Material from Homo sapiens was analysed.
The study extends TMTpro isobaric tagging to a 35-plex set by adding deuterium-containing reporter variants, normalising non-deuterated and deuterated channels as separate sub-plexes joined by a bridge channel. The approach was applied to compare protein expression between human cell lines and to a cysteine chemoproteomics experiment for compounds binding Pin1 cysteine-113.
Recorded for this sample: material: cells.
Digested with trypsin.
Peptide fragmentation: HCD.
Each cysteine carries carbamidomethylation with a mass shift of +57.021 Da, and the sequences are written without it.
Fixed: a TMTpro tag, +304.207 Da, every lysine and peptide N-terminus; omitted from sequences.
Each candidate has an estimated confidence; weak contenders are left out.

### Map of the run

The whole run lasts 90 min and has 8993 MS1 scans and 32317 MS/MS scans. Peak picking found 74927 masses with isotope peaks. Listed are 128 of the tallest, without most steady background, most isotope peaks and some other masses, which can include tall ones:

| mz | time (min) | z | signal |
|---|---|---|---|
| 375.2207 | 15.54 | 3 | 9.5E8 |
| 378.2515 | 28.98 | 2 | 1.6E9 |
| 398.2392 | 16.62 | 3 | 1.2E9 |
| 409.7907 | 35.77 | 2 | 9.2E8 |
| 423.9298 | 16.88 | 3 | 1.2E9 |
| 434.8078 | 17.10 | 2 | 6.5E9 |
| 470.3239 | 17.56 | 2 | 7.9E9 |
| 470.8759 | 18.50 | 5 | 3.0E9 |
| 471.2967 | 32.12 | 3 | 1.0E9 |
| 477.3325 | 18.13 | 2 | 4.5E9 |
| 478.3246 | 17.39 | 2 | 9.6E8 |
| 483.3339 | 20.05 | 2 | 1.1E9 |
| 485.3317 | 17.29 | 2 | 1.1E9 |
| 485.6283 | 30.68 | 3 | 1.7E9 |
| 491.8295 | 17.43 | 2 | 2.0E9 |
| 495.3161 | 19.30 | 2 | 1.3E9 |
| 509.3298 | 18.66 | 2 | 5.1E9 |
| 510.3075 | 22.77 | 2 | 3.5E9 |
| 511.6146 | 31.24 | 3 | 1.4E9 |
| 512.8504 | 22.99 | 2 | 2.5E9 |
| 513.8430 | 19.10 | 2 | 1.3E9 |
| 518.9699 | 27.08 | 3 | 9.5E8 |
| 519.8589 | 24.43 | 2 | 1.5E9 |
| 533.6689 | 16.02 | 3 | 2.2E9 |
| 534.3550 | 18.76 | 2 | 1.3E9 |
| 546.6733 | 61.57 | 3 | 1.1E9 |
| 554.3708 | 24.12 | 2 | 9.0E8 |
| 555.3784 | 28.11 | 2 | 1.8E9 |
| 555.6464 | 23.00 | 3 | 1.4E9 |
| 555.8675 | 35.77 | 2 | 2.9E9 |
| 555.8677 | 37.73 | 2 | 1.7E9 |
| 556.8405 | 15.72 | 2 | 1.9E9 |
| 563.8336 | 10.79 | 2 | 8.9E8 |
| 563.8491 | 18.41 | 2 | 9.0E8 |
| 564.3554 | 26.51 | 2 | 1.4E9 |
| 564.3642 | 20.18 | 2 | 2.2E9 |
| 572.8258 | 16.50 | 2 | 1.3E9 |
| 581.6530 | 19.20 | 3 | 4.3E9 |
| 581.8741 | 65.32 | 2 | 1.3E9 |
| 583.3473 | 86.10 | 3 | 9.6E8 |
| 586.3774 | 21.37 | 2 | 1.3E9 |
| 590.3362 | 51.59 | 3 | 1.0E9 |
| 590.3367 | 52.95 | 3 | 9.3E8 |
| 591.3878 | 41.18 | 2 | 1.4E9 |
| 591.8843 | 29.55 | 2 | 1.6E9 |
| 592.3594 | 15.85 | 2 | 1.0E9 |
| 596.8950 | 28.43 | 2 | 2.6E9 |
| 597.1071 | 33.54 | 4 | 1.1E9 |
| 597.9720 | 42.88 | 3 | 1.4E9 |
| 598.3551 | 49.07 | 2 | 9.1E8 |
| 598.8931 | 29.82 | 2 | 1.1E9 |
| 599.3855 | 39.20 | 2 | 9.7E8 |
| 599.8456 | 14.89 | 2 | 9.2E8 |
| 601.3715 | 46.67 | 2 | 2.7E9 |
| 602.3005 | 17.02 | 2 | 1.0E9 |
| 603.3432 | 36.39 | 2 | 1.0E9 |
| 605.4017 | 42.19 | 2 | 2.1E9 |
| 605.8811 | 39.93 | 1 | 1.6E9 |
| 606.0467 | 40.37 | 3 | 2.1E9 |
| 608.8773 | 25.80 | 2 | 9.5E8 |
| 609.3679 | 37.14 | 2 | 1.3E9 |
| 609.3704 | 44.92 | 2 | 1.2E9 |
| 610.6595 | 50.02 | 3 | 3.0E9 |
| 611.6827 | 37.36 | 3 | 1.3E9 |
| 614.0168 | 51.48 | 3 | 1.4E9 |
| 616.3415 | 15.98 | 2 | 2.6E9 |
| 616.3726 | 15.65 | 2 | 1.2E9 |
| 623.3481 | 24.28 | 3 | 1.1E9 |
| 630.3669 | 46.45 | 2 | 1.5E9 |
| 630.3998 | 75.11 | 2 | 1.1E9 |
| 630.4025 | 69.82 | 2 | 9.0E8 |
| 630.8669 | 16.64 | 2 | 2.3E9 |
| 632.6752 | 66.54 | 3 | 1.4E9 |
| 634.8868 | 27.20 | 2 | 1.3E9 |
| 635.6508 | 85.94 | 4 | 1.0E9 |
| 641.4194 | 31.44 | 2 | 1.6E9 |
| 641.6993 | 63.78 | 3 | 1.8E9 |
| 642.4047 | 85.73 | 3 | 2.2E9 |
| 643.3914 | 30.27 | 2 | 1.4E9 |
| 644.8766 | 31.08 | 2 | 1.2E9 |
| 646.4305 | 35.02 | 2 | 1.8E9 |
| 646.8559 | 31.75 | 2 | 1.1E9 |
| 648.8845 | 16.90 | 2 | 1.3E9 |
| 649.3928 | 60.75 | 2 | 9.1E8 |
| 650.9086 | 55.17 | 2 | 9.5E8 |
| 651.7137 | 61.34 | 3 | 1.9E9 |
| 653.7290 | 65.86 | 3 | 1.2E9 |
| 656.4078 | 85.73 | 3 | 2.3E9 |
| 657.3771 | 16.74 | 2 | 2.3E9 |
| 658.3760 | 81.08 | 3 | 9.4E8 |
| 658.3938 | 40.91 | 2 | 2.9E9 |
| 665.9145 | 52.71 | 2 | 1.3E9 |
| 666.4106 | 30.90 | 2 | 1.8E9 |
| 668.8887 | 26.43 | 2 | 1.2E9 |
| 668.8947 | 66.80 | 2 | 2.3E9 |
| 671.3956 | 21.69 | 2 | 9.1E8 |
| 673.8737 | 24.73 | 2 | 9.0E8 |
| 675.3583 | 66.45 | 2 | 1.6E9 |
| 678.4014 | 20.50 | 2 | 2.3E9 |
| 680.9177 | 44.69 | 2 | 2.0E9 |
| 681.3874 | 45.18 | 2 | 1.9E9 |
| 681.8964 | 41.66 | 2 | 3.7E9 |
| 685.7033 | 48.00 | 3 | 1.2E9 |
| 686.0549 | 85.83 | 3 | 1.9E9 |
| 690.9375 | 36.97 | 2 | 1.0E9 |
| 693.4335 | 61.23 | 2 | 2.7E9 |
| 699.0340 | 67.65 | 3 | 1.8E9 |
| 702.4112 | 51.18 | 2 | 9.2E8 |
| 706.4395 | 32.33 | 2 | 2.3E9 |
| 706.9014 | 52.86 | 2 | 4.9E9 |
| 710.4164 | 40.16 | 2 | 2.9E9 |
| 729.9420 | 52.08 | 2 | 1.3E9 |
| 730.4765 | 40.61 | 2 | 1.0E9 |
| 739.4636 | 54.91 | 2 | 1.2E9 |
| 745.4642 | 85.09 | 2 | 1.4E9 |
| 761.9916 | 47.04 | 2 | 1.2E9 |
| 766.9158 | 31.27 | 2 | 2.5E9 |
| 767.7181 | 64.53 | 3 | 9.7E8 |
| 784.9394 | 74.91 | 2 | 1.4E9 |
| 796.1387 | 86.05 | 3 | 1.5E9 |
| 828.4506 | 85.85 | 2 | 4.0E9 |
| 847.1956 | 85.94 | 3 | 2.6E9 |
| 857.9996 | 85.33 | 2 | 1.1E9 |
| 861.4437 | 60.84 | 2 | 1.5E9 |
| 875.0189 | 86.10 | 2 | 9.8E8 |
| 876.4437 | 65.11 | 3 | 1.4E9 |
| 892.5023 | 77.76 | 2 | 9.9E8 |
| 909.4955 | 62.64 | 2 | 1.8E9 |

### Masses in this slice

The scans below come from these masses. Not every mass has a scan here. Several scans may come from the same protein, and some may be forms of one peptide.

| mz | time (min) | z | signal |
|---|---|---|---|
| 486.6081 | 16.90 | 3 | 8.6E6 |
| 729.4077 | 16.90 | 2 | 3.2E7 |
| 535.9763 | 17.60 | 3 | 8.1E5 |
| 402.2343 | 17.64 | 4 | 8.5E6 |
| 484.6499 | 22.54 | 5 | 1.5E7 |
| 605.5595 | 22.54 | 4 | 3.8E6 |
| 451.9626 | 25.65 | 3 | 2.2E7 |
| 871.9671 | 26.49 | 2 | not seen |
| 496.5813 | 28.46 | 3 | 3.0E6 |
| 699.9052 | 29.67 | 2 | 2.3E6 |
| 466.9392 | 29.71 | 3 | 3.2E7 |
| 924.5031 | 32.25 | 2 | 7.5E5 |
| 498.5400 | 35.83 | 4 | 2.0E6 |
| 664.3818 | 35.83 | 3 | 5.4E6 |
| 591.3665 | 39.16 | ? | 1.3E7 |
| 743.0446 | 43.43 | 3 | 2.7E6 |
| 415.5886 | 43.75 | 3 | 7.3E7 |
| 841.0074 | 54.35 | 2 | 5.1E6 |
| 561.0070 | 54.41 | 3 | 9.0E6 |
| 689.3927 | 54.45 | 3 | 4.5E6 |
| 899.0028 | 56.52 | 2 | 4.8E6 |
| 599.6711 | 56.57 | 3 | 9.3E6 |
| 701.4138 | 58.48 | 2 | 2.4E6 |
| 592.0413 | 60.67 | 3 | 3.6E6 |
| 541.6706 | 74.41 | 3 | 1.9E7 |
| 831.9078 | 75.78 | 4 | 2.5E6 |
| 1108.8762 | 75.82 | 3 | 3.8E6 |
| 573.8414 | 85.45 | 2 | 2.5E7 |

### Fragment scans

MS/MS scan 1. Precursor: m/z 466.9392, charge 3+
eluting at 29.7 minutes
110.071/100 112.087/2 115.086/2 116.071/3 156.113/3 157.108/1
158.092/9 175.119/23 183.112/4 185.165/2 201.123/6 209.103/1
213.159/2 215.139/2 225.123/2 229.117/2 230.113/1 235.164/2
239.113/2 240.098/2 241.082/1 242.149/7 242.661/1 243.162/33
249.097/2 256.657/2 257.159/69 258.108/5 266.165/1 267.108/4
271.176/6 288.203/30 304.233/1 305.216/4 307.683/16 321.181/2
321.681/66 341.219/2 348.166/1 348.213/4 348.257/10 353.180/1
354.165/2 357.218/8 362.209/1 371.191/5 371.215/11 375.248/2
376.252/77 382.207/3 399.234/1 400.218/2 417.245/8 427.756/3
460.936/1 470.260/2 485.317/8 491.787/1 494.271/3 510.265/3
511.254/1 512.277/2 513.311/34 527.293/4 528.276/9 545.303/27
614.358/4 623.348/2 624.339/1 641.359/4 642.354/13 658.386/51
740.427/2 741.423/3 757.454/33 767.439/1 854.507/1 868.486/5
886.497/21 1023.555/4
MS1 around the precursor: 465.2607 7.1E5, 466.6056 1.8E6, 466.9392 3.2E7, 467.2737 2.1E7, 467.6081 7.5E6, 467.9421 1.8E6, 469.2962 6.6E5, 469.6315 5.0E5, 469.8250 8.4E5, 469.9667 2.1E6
Candidate: AHEVLQELR
How sure: 99%
Source protein: F-box only protein 28 (FBXO28, Q9NVF7)
Fragment ions: y1 175.119; y2 288.203; y3 417.245; y4 545.303; y5 658.386; y6 757.454; y7 886.497; y8 1023.555; y8++ 512.277; b1 376.252; b2 513.311; b2++ 257.159; b3 642.354; b3++ 321.681; b4 741.423; b4++ 371.215; b5 854.507; b5++ 427.756; b6++ 491.787; y1-H2O 157.108; y1-NH3 158.092; y2-NH3 271.176; y3-H2O 399.234; y3-NH3 400.218; y4-H2O 527.293; y4-NH3 528.276; y5-NH3 641.359; y5-NH3++ 321.181; y6-NH3 740.427; y7-H2O 868.486; b3-H2O 624.339; b4-H2O++ 362.209; a1 348.257; a2 485.317; a3 614.358; precursor-H2O+++ 460.936; int VL-CO 185.165; int EV-CO 201.123; int VL 213.159; int EV 229.117; int QE-CO 230.113; int HE-CO 239.113; int QE-H2O 240.098; int LQ 242.149; int HE-H2O 249.097; int QE 258.108; int HE 267.108; int VLQ 341.219; int LQE-H2O 353.180; int LQE 371.191; int EVLQ 470.260; imm. H 110.071; imm. R-NH3 112.087; tag ion 305.216

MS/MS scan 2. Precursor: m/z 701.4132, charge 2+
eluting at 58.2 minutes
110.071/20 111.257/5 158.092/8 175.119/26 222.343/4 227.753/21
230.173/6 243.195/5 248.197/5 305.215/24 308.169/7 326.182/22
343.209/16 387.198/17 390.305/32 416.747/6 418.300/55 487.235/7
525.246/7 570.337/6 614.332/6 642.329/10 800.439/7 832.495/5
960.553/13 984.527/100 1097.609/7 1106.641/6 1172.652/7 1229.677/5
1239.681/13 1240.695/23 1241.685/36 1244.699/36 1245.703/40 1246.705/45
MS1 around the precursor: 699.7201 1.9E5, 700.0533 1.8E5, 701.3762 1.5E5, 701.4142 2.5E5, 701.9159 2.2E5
Candidate: LPSVMAGVPAR
How sure: 99%
Source protein: WD repeat-containing protein 62 (WDR62, O43379)
Fragment ions: y1 175.119; y3 343.209; y6 570.337; y8 800.439; y10 984.527; b1 418.300; b5 832.495; b7 960.553; y1-NH3 158.092; y3-NH3 326.182; a1 390.305; tag ion 305.215

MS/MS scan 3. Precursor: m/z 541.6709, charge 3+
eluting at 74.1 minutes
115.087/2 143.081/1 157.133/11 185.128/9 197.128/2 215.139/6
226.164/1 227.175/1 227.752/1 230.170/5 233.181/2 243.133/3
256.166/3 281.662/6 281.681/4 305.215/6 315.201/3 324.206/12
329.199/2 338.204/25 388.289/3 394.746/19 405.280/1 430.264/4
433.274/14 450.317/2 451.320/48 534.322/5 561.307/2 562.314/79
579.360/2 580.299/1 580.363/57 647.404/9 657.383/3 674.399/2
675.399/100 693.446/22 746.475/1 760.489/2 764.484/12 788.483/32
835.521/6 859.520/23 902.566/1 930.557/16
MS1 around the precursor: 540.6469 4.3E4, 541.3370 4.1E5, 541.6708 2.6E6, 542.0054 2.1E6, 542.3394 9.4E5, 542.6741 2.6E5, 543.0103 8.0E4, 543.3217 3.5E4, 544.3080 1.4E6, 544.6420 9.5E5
Candidate: QEILAALEK
How sure: 99%
Source protein: Prosaposin (PSAP, P07602)
Fragment ions: y1 451.320; y1++ 226.164; y2 580.363; y3 693.446; y4 764.484; y5 835.521; b1 433.274; b2 562.314; b3 675.399; b4 788.483; b5 859.520; b6 930.557; y2-H2O++ 281.681; y4-H2O 746.475; b3-H2O 657.383; a1 405.280; a2 534.322; a3 647.404; a4 760.489; a6 902.566; int AA-CO 115.087; int AA 143.081; int LA-CO 157.133; int LA 185.128; int EI-CO 215.139; int IL 227.175; int EI 243.133; int LAA 256.166; tag ion 305.215

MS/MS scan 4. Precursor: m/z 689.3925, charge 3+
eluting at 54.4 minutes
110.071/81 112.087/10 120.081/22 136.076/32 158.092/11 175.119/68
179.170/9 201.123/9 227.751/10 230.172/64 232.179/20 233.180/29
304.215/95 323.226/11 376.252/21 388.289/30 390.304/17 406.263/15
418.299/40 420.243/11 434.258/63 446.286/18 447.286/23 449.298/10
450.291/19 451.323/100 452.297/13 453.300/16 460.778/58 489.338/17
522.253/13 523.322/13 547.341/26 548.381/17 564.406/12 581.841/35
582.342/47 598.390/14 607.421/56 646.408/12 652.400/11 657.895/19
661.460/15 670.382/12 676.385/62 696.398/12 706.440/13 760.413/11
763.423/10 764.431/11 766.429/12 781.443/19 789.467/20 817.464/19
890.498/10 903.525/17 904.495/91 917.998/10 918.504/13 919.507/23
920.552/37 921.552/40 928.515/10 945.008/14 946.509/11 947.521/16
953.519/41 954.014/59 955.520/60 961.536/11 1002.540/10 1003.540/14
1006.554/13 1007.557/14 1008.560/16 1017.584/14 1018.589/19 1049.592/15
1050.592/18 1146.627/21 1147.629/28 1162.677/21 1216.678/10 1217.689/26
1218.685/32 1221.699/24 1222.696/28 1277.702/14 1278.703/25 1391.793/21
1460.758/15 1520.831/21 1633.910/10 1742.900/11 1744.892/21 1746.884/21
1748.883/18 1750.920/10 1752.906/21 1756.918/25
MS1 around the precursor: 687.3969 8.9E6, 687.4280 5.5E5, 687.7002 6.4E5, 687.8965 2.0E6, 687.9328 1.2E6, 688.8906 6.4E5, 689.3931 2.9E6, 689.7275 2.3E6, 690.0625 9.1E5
Candidate: no peptide assigned

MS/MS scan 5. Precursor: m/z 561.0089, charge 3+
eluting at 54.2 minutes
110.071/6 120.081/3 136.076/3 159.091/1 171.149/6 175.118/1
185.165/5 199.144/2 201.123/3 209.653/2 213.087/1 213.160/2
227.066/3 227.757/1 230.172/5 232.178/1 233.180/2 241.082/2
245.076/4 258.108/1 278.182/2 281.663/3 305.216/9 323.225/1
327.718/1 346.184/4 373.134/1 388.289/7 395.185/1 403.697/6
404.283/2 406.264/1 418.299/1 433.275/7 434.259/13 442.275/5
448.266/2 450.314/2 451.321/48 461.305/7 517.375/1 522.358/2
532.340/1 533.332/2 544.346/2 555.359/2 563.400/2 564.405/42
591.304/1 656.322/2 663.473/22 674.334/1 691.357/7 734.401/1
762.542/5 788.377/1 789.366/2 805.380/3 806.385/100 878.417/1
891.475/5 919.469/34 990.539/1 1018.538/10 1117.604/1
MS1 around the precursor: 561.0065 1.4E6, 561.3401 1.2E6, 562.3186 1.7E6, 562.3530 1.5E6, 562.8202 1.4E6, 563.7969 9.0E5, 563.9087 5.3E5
Candidate: EQEDIVVLK
How sure: 99%
Source protein: Intersectin-1 (ITSN1, Q15811)
Fragment ions: y1 451.321; y2 564.405; y3 663.473; y4 762.542; b1 434.259; b3 691.357; b4 806.385; b5 919.469; b6 1018.538; b7 1117.604; b3-NH3 674.334; b4-H2O 788.377; b4-NH3 789.366; a1 406.264; a5 891.475; a6 990.539; int VV-CO 171.149; int IV-CO 185.165; int VV 199.144; int IV 213.160; int ED-H2O 227.066; int ED 245.076; int QE 258.108; int QED 373.134; tag ion 305.216

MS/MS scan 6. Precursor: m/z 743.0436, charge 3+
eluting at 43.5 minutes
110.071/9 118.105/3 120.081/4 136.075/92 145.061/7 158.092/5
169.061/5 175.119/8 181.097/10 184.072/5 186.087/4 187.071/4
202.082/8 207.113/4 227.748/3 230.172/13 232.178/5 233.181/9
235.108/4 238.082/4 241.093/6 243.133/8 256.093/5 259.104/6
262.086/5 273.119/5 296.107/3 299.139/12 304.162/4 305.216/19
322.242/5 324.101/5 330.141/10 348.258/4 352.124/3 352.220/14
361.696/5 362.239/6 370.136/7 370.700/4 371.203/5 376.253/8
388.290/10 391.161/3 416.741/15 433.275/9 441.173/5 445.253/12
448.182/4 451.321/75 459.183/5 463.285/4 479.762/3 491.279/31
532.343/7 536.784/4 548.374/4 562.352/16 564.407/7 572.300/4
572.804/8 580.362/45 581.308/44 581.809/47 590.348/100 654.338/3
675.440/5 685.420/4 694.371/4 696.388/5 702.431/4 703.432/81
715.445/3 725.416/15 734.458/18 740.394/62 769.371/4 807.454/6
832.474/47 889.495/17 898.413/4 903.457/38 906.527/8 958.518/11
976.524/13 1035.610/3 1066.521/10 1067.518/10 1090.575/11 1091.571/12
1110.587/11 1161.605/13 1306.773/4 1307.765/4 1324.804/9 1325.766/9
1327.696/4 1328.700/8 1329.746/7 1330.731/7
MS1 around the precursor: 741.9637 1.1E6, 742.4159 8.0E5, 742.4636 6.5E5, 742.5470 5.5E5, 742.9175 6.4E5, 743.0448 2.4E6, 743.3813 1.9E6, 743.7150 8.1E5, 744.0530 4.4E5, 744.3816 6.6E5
Candidate: GEVLEGSNAYYCEK
How sure: 99%
Source protein: Ubiquitin carboxyl-terminal hydrolase 24 (USP24, Q9UPU5)
Fragment ions: y1 451.321; y2 580.362; y3 740.394; y3++ 370.700; y4 903.457; y5 1066.521; b1 362.239; b2 491.279; b3 590.348; b4 703.432; b5 832.474; b6 889.495; b7 976.524; b8 1090.575; b9 1161.605; y3-H2O++ 361.696; b4-H2O 685.420; b7-H2O 958.518; a2 463.285; a3 562.352; a4 675.440; int GS 145.061; int NA-CO 158.092; int EG-H2O 169.061; int SN-H2O 184.072; int NA 186.087; int EG 187.071; int SN 202.082; int AY-CO 207.113; int AY 235.108; int GSN-H2O 241.093; int LE 243.133; int GSN 259.104; int SNA 273.119; int YC-CO 296.107; int YC 324.101; int GSNA 330.141; imm. Y 136.075; tag ion 305.216; y5 iso1 1067.518; b8 iso1 1091.571

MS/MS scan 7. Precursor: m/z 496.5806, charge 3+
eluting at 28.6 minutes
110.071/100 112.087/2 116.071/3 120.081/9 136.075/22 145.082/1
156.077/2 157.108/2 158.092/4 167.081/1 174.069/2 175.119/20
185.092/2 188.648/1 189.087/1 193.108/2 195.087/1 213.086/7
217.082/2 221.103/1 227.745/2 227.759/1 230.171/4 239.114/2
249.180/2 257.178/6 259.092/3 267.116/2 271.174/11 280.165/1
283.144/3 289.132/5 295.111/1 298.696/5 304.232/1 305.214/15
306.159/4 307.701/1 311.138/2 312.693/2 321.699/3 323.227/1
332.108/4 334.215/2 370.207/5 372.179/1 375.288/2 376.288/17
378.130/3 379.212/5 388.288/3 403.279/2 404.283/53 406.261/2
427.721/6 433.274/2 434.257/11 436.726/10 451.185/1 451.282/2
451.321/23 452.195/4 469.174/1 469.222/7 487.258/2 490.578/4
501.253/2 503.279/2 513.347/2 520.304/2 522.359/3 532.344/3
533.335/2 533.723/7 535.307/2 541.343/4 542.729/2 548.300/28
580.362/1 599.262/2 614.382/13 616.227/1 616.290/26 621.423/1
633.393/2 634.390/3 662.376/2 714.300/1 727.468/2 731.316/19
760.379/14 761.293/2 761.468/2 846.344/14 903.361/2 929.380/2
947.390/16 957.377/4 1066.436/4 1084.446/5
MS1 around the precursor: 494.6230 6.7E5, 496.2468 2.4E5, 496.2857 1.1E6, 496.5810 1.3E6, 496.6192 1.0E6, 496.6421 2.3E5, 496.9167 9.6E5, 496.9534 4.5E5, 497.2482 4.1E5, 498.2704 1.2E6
Candidate: VHTDDFYMR
How sure: 99%
Source protein: Signal-induced proliferation-associated 1-like protein 1 (SIPA1L1, O43166)
Fragment ions: y1 175.119; y2 306.159; y3 469.222; y4 616.290; y5 731.316; y6 846.344; y7 947.390; y8 1084.446; y8++ 542.729; b1 404.283; b2 541.343; b2++ 271.174; b3++ 321.699; b4++ 379.212; b5++ 436.726; y1-H2O 157.108; y1-NH3 158.092; y2-NH3 289.132; y3-NH3 452.195; y4-NH3 599.262; y5-NH3 714.300; y7-H2O 929.380; y8-H2O 1066.436; y8-H2O++ 533.723; b3-H2O++ 312.693; b4-H2O++ 370.207; b5-H2O++ 427.721; b6-H2O++ 501.253; a1 376.288; a2 513.347; precursor-H2O+++ 490.578; int TD-CO 189.087; int TD 217.082; int HT-H2O 221.103; int HT 239.114; int YM-CO 267.116; int FY-CO 283.144; int YM 295.111; int FY 311.138; int TDD 332.108; int DDF 378.130; imm. H 110.071; imm. R-NH3 112.087; imm. F 120.081; imm. Y 136.075; tag ion 305.214

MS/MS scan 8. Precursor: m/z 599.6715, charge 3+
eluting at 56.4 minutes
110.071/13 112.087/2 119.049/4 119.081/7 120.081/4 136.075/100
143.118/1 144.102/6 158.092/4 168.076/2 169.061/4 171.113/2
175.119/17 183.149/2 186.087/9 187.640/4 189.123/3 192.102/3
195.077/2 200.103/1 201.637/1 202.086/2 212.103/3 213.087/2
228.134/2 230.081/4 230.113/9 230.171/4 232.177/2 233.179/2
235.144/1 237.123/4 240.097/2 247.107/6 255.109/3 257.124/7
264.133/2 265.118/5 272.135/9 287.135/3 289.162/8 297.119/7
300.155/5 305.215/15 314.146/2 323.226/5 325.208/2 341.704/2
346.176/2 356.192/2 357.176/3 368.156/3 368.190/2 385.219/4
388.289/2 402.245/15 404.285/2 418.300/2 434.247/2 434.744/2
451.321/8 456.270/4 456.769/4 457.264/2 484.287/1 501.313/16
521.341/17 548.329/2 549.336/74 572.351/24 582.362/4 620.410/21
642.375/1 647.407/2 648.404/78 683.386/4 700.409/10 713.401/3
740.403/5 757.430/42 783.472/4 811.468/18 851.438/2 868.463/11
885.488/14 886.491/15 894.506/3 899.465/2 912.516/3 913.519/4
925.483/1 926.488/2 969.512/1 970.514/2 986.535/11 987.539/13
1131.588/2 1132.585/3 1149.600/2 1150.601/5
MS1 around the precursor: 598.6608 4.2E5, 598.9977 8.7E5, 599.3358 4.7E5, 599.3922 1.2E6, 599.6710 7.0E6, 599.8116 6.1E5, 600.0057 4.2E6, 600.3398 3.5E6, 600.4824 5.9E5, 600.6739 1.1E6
Candidate: PFVYTQGQAVLNR
How sure: 99%
Source protein: Aminopeptidase B (RNPEP, Q9H4A4)
Fragment ions: y1 175.119; y2 289.162; y3 402.245; y4 501.313; y5 572.351; y6 700.409; y7 757.430; y8 885.488; y9 986.535; y10 1149.600; b2 549.336; b3 648.404; b4 811.468; b5 912.516; y1-NH3 158.092; y2-NH3 272.135; y3-NH3 385.219; y4-NH3 484.287; y6-NH3 683.386; y7-NH3 740.403; y8-NH3 868.463; y9-NH3 969.512; y10-H2O 1131.588; b5-H2O 894.506; a2 521.341; a3 620.410; a4 783.472; int AV-CO 143.118; int AV 171.113; int QG 186.087; int QA 200.103; int TQ-H2O 212.103; int LN 228.134; int TQ 230.113; int YT-CO 237.123; int YT-H2O 247.107; int GQA 257.124; int YT 265.118; int TQG 287.135; int QGQ 314.146; int GQAV 356.192; imm. R-NH3 112.087; imm. F 120.081; imm. Y 136.075; tag ion 305.215; y8 iso1 886.491; y9-NH3 iso1 970.514; y9 iso1 987.539

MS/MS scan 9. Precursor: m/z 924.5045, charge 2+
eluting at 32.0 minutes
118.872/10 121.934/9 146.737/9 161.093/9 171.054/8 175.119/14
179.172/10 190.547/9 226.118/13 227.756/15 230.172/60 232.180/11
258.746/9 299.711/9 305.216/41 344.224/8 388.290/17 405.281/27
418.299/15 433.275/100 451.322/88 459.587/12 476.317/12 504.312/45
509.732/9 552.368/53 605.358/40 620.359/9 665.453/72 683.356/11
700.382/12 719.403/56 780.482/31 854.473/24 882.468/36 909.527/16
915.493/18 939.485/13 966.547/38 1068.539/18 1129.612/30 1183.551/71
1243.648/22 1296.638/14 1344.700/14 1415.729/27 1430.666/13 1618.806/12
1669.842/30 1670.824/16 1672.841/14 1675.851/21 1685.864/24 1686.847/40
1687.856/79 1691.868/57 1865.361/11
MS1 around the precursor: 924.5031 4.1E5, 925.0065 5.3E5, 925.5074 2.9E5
Candidate: QATNYGEDLTK
How sure: 99%
Source protein: Reticulocalbin-1 (RCN1, Q15293)
Fragment ions: y1 451.322; y2 552.368; y3 665.453; y4 780.482; y5 909.527; y6 966.547; y7 1129.612; y8 1243.648; y9 1344.700; y10 1415.729; b1 433.275; b2 504.312; b3 605.358; b4 719.403; b5 882.468; b6 939.485; b7 1068.539; b8 1183.551; b9 1296.638; a1 405.281; a2 476.317; a5 854.473; precursor-H2O++ 915.493; tag ion 305.216

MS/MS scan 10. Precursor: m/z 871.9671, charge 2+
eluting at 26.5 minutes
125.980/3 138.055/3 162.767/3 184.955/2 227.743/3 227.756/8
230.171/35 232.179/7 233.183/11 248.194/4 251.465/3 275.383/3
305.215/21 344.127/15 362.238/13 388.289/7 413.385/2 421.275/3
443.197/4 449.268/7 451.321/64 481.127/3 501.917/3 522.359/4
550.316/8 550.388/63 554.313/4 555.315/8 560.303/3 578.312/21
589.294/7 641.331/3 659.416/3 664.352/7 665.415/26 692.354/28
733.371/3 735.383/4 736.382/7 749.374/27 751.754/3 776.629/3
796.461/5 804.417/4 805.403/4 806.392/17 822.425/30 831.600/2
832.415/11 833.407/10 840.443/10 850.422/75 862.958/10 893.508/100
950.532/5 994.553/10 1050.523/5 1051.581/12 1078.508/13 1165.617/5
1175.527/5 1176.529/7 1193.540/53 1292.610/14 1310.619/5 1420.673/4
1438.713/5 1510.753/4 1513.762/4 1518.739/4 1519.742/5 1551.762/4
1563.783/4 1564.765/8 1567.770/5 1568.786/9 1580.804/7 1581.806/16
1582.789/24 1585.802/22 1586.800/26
Candidate: GSENGTPMDVK
How sure: 99%
Source protein: WD repeat-containing protein 62 (WDR62, O43379)
Fragment ions: y1 451.321; y2 550.388; y3 665.415; y4 796.461; y5 893.508; y6 994.553; y7 1051.581; y8 1165.617; b1 362.238; b2 449.268; b3 578.312; b4 692.354; b5 749.374; b6 850.422; b8 1078.508; b9 1193.540; b10 1292.610; b3-H2O 560.303; b6-H2O 832.415; b9-H2O 1175.527; b9-NH3 1176.529; a2 421.275; a3 550.316; a6 822.425; a8 1050.523; precursor-H2O++ 862.958; int PMD 344.127; int PMDV 443.197; tag ion 305.215

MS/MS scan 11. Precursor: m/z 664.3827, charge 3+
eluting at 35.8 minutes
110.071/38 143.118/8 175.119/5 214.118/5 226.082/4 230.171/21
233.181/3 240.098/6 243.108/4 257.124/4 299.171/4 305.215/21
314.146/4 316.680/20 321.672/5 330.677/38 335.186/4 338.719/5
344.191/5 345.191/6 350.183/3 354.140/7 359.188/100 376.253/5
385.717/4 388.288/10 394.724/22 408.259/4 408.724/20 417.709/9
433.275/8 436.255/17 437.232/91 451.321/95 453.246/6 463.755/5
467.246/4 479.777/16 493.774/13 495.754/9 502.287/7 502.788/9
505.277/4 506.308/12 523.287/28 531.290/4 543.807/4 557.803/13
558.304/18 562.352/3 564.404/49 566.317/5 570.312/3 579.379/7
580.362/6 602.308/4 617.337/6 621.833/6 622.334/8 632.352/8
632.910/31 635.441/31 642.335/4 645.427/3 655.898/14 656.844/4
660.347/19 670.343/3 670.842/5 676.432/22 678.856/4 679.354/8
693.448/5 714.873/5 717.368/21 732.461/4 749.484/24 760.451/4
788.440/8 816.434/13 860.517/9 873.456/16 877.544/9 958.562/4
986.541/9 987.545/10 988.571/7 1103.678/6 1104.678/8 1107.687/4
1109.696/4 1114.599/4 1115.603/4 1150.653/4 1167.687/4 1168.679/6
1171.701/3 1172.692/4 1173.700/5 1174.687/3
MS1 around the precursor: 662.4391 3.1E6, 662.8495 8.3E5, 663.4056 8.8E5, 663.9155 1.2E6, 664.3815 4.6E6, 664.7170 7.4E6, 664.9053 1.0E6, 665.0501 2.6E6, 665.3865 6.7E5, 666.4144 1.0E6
Candidate: MSHGVGLQQNALK
How sure: 99%
Source protein: Homeobox protein Hox-D13 (HOXD13, P35453)
Fragment ions: y1 451.321; y2 564.404; y3 635.441; y4 749.484; y5 877.544; b1 436.255; b2 523.287; b3 660.347; b3++ 330.677; b4 717.368; b4++ 359.188; b5 816.434; b5++ 408.724; b6 873.456; b6++ 437.232; b7 986.541; b7++ 493.774; b8 1114.599; b8++ 557.803; b9++ 621.833; b10++ 678.856; y4-NH3 732.461; y5-NH3 860.517; y6-NH3 988.571; b2-H2O 505.277; b3-H2O 642.335; b3-H2O++ 321.672; b4-H2O++ 350.183; b10-NH3++ 670.343; a1 408.259; a3 632.352; a5 788.440; int GVG 214.118; int QN 243.108; int QQ 257.124; int GLQ 299.171; int QNA 314.146; imm. H 110.071; tag ion 305.215; b9++ iso1 622.334; b7 iso1 987.545; b8 iso1 1115.603

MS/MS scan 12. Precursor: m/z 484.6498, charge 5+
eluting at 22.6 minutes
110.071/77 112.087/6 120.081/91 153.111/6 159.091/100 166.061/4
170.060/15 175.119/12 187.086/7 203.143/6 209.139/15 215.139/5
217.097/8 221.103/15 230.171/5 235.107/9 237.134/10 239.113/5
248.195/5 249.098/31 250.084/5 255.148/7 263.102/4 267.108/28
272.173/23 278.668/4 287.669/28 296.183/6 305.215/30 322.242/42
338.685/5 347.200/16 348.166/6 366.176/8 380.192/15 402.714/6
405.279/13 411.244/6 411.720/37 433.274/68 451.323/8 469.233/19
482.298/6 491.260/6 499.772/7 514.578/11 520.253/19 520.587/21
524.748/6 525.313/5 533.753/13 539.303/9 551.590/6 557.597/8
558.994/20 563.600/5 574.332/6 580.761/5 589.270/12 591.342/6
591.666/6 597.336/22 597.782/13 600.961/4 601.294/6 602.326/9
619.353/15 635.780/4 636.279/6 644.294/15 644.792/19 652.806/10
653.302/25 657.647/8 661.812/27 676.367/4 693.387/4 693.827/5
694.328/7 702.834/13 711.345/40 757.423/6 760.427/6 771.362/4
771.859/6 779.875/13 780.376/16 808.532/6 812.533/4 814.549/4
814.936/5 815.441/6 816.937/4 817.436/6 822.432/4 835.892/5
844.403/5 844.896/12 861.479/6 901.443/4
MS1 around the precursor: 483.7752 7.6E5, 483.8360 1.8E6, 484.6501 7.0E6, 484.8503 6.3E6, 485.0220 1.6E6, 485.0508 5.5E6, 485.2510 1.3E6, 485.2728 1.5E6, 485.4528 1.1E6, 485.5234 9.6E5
Candidate: QWLEHVQQEDEHQRPR
How sure: 99%
Source protein: Intersectin-1 (ITSN1, Q15811)
Fragment ions: y1 175.119; y2 272.173; y4++ 278.668; y5 693.387; y5++ 347.200; y6 822.432; y6++ 411.720; y7++ 469.233; y8++ 533.753; y9++ 597.782; y10++ 661.812; y11++ 711.345; y12++ 779.875; y12+++ 520.253; y13++ 844.403; y14+++ 600.961; b1 433.274; b2 619.353; b4 861.479; b5++ 499.772; y2-NH3 255.148; y3-NH3 411.244; y4-NH3 539.303; y5-NH3 676.367; y5-NH3++ 338.685; y6-H2O++ 402.714; y8-H2O++ 524.748; y9-NH3++ 589.270; y10-H2O++ 652.806; y10-NH3++ 653.302; y11-NH3++ 702.834; y12-NH3++ 771.362; y13-NH3++ 835.892; b2-NH3 602.326; b5-NH3++ 491.260; a1 405.279; int HV-CO 209.139; int HV 237.134; int EH-CO 239.113; int EH-H2O 249.098; int EH 267.108; int EHV-H2O 348.166; int EHV 366.176; int LEH 380.192; imm. H 110.071; imm. R-NH3 112.087; imm. W 159.091; tag ion 305.215; y12+++ iso1 520.587; y14+++ iso1 601.294; y12-NH3++ iso1 771.859; y12++ iso1 780.376

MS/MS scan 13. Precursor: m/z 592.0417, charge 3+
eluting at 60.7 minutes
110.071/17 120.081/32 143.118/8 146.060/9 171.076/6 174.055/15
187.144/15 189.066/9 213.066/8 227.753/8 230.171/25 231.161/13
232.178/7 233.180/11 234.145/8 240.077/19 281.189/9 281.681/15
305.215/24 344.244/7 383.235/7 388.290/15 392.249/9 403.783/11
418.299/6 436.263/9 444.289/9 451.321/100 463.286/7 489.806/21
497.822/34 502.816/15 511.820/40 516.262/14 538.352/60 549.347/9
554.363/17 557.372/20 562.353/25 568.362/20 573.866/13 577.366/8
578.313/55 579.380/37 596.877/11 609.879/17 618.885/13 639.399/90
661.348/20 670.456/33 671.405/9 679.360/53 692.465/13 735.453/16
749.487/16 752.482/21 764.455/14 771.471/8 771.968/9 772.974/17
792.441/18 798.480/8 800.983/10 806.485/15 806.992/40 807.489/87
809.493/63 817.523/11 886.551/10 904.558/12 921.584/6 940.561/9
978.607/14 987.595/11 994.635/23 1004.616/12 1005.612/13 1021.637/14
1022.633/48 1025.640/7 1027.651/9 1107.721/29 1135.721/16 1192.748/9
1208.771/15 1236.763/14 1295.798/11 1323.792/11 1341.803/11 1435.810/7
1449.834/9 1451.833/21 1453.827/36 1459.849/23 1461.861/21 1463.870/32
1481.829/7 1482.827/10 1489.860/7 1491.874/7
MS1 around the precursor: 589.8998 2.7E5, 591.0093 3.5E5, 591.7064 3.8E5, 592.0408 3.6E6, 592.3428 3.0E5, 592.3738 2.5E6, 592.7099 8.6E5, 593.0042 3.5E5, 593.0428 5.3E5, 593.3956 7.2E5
Candidate: RLIFSTITSK
How sure: 99%
Source protein: 26S proteasome regulatory subunit 6B (PSMC4, P43686)
Fragment ions: y1 451.321; y2 538.352; y3 639.399; y4 752.482; y6 940.561; b1++ 231.161; b3++ 344.244; b5 921.584; b6 1022.633; b6++ 511.820; b7 1135.721; b7++ 568.362; b8 1236.763; b8++ 618.885; b9 1323.792; y4-NH3 735.453; y9-H2O 1295.798; b2-NH3 557.372; b3-NH3 670.456; b4-NH3 817.523; b5-NH3 904.558; b6-H2O 1004.616; b6-NH3 1005.612; b6-H2O++ 502.816; b8-H2O++ 609.879; a6 994.635; a7 1107.721; a8 1208.771; imm. F 120.081; tag ion 305.215

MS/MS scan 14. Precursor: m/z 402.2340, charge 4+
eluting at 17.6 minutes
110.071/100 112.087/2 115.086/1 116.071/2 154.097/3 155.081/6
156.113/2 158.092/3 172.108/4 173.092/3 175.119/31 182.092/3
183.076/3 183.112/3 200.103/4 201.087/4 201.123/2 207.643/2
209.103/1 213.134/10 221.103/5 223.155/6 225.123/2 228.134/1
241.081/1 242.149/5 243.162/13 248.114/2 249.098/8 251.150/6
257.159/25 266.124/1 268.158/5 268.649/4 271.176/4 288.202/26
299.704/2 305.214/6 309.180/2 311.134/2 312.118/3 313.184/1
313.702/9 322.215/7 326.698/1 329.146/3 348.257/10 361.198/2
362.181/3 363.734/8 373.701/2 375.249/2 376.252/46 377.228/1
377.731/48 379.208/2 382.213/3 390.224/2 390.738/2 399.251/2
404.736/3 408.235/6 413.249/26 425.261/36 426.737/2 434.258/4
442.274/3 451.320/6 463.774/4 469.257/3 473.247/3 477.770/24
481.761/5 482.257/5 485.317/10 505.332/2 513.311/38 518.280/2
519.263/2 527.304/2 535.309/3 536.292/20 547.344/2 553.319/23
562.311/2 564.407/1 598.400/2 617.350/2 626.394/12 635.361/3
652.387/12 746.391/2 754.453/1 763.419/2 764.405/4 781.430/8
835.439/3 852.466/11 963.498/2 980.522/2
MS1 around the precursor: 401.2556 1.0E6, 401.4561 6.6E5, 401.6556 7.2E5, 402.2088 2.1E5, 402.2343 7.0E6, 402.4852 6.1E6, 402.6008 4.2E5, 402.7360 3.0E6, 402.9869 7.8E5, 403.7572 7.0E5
Candidate: AHLQAEVQHLR
How sure: 99%
Source protein: Signal-induced proliferation-associated 1-like protein 1 (SIPA1L1, O43166)
Fragment ions: y1 175.119; y2 288.202; y3 425.261; y3++ 213.134; y4 553.319; y5 652.387; y5++ 326.698; y6 781.430; y7 852.466; y7++ 426.737; y8 980.522; b1 376.252; b2 513.311; b2++ 257.159; b3 626.394; b3++ 313.702; b4 754.453; b4++ 377.731; b5++ 413.249; b6++ 477.770; b7++ 527.304; y1-NH3 158.092; y2-NH3 271.176; y3-NH3 408.235; y4-H2O 535.309; y4-NH3 536.292; y4-NH3++ 268.649; y5-NH3 635.361; y6-H2O 763.419; y6-NH3 764.405; y6-H2O++ 382.213; y7-NH3 835.439; y8-NH3 963.498; y8-H2O++ 481.761; y8-NH3++ 482.257; b5-NH3++ 404.736; b6-NH3++ 469.257; a1 348.257; a2 485.317; a3 598.400; int QA-CO 172.108; int AE-CO 173.092; int AE-H2O 183.076; int QA 200.103; int AE 201.087; int HL-CO 223.155; int VQ 228.134; int LQ 242.149; int HL 251.150; int QH 266.124; int QAE-H2O 311.134; int LQA 313.184; int QAE 329.146; int HLQ 379.208; imm. H 110.071; imm. R-NH3 112.087; tag ion 305.214

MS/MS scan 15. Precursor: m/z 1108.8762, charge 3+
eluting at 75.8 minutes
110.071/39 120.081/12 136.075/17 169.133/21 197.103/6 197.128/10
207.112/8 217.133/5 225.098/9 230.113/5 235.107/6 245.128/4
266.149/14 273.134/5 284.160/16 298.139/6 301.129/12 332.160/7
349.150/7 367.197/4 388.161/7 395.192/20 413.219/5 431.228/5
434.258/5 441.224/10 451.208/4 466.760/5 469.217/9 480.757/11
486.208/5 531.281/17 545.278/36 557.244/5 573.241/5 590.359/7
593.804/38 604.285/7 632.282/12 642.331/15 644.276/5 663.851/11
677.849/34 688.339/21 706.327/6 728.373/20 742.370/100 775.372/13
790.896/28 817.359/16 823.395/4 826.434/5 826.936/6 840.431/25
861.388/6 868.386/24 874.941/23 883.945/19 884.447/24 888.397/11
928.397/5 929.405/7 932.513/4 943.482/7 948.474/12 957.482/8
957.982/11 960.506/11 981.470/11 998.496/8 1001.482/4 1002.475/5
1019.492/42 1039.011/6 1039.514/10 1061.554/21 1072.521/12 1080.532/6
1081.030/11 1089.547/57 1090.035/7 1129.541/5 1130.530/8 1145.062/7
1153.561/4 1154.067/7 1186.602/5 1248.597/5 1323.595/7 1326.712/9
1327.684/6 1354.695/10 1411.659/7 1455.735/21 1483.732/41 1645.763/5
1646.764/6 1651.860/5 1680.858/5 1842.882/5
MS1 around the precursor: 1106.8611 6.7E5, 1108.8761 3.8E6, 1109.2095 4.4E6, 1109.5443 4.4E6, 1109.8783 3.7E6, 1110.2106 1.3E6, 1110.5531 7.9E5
Candidate: ERPGSEEPPAEPVSFYTQPFSHYGQAL
How sure: 99%
Source protein: Aminopeptidase B (RNPEP, Q9H4A4)
Fragment ions: y6 688.339; y7 775.372; y9 1019.492; y11 1248.597; y12 1411.659; y14 1645.763; b1 434.258; b2 590.359; b6 960.506; b6++ 480.757; b7 1089.547; b7++ 545.278; b8 1186.602; b8++ 593.804; b9++ 642.331; b10 1354.695; b10++ 677.849; b11 1483.732; b11++ 742.370; b12++ 790.896; b13++ 840.431; b14++ 883.945; b15++ 957.482; b16++ 1039.011; b18++ 1153.561; y9-H2O 1001.482; y9-NH3 1002.475; y10-H2O 1129.541; y10-NH3 1130.530; b6-NH3 943.482; b7-NH3 1072.521; b14-H2O++ 874.941; b15-H2O++ 948.474; b17-H2O++ 1080.532; b17-NH3++ 1081.030; b18-NH3++ 1145.062; a6 932.513; a7 1061.554; a11 1455.735; int PV-CO 169.133; int SH-CO 197.103; int PV 197.128; int SF-CO 207.112; int PF-CO 217.133; int SH 225.098; int TQ 230.113; int SF 235.107; int PF 245.128; int PPA 266.149; int HY-CO 273.134; int PVS 284.160; int PAE 298.139; int HY 301.129; int PFS 332.160; int YGQ 349.150; int SHY 388.161; int EPPA 395.192; int PVSF 431.228; int PFSH 469.217; int HYGQ 486.208; int PFSHY 632.282; imm. H 110.071; imm. F 120.081; imm. Y 136.075; b14++ iso1 884.447; b15++ iso1 957.982; b16++ iso1 1039.514; b18++ iso1 1154.067; y14 iso1 1646.764

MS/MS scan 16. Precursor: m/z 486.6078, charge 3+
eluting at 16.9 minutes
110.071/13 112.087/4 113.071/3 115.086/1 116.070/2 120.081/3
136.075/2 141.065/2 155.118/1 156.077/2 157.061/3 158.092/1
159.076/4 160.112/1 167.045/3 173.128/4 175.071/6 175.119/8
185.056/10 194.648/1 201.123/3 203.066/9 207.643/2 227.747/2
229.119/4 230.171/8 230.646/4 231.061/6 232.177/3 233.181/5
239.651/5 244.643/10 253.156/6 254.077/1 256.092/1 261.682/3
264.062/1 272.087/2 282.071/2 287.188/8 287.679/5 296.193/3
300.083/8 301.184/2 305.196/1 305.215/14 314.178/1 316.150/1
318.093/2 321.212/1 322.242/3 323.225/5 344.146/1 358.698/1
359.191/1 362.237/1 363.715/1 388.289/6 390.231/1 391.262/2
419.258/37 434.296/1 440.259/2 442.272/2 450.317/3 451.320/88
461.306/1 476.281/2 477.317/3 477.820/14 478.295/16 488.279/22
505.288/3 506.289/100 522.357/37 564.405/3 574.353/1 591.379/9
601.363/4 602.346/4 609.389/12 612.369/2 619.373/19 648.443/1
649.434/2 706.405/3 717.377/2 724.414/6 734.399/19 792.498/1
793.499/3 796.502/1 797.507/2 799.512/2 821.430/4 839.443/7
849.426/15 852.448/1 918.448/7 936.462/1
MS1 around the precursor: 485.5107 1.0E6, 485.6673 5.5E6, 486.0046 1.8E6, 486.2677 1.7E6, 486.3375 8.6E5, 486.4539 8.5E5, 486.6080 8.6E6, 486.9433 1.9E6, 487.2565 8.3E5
Candidate: NSLDDSAK
How sure: 99%
Source protein: Signal peptidase complex subunit 2 (SPCS2, Q15005)
Fragment ions: y1 451.320; y2 522.357; y2++ 261.682; y3 609.389; y3++ 305.196; y4 724.414; y5 839.443; b1 419.258; b2 506.289; b3 619.373; b4 734.399; b5 849.426; b6 936.462; y1-NH3 434.296; y3-H2O++ 296.193; y4-H2O 706.405; y5-H2O 821.430; b2-H2O 488.279; b3-H2O 601.363; b3-NH3 602.346; b4-NH3 717.377; b6-H2O 918.448; a1 391.262; a2 478.295; a3 591.379; int SA-H2O 141.065; int SA 159.076; int SL-CO 173.128; int DS-CO 175.071; int DS-H2O 185.056; int SL 201.123; int DS 203.066; int LD 229.119; int DD 231.061; int DDS-H2O 300.083; int SLD 316.150; int DDS 318.093; int LDD 344.146; tag ion 305.215

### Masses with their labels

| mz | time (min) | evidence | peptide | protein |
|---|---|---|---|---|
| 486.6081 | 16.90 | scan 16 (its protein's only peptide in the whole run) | NSLDDSAK | SPCS2 (rests on one peptide) |
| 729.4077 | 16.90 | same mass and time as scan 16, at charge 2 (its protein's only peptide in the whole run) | NSLDDSAK | SPCS2 (rests on one peptide) |
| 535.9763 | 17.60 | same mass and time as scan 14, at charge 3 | AHLQAEVQHLR | SIPA1L1 |
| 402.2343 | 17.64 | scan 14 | AHLQAEVQHLR | SIPA1L1 |
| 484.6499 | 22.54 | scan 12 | QWLEHVQQEDEHQRPR | ITSN1 |
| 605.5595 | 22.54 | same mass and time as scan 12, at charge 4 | QWLEHVQQEDEHQRPR | ITSN1 |
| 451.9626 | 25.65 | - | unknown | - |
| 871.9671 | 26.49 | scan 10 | GSENGTPMDVK | WDR62 |
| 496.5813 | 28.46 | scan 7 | VHTDDFYMR | SIPA1L1 |
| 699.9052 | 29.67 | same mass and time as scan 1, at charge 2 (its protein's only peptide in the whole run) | AHEVLQELR | FBXO28 (rests on one peptide) |
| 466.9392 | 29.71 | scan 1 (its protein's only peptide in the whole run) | AHEVLQELR | FBXO28 (rests on one peptide) |
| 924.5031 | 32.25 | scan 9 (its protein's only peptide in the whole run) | QATNYGEDLTK | RCN1 (rests on one peptide) |
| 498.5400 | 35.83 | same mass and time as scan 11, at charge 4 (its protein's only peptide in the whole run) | MSHGVGLQQNALK | HOXD13 (rests on one peptide) |
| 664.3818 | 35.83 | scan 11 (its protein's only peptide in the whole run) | MSHGVGLQQNALK | HOXD13 (rests on one peptide) |
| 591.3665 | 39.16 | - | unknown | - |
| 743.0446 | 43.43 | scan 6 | GEVLEGSNAYYCEK | USP24 |
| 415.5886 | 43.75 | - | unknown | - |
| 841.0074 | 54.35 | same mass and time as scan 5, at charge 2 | EQEDIVVLK | ITSN1 |
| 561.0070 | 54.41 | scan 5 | EQEDIVVLK | ITSN1 |
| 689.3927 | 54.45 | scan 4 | unknown | - |
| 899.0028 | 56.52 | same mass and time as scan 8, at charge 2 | PFVYTQGQAVLNR | RNPEP |
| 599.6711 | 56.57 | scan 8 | PFVYTQGQAVLNR | RNPEP |
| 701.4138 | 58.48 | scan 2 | LPSVMAGVPAR | WDR62 |
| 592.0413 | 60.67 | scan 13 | RLIFSTITSK | PSMC4 |
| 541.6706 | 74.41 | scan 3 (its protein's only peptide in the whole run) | QEILAALEK | PSAP (rests on one peptide) |
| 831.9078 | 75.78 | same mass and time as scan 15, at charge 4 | ERPGSEEPPAEPVSFYTQPFSHYGQAL | RNPEP |
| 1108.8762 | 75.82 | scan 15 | ERPGSEEPPAEPVSFYTQPFSHYGQAL | RNPEP |
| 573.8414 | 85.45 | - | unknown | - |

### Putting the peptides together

- Scans 2 and 10: 2 peptides of WD repeat-containing protein 62 (WDR62, O43379). These scans cover residues 18-28 and 482-492 of its 1518 residues.
- Scans 5 and 12: 2 peptides of Intersectin-1 (ITSN1, Q15811). These scans cover residues 464-472 and 659-674 of its 1721 residues.
- Scans 7 and 14: 2 peptides of Signal-induced proliferation-associated 1-like protein 1 (SIPA1L1, O43166). These scans cover residues 29-37 and 1763-1773 of its 1804 residues.
- Scans 8 and 15: 2 peptides of Aminopeptidase B (RNPEP, Q9H4A4). These scans cover residues 96-122 and 164-176 of its 650 residues.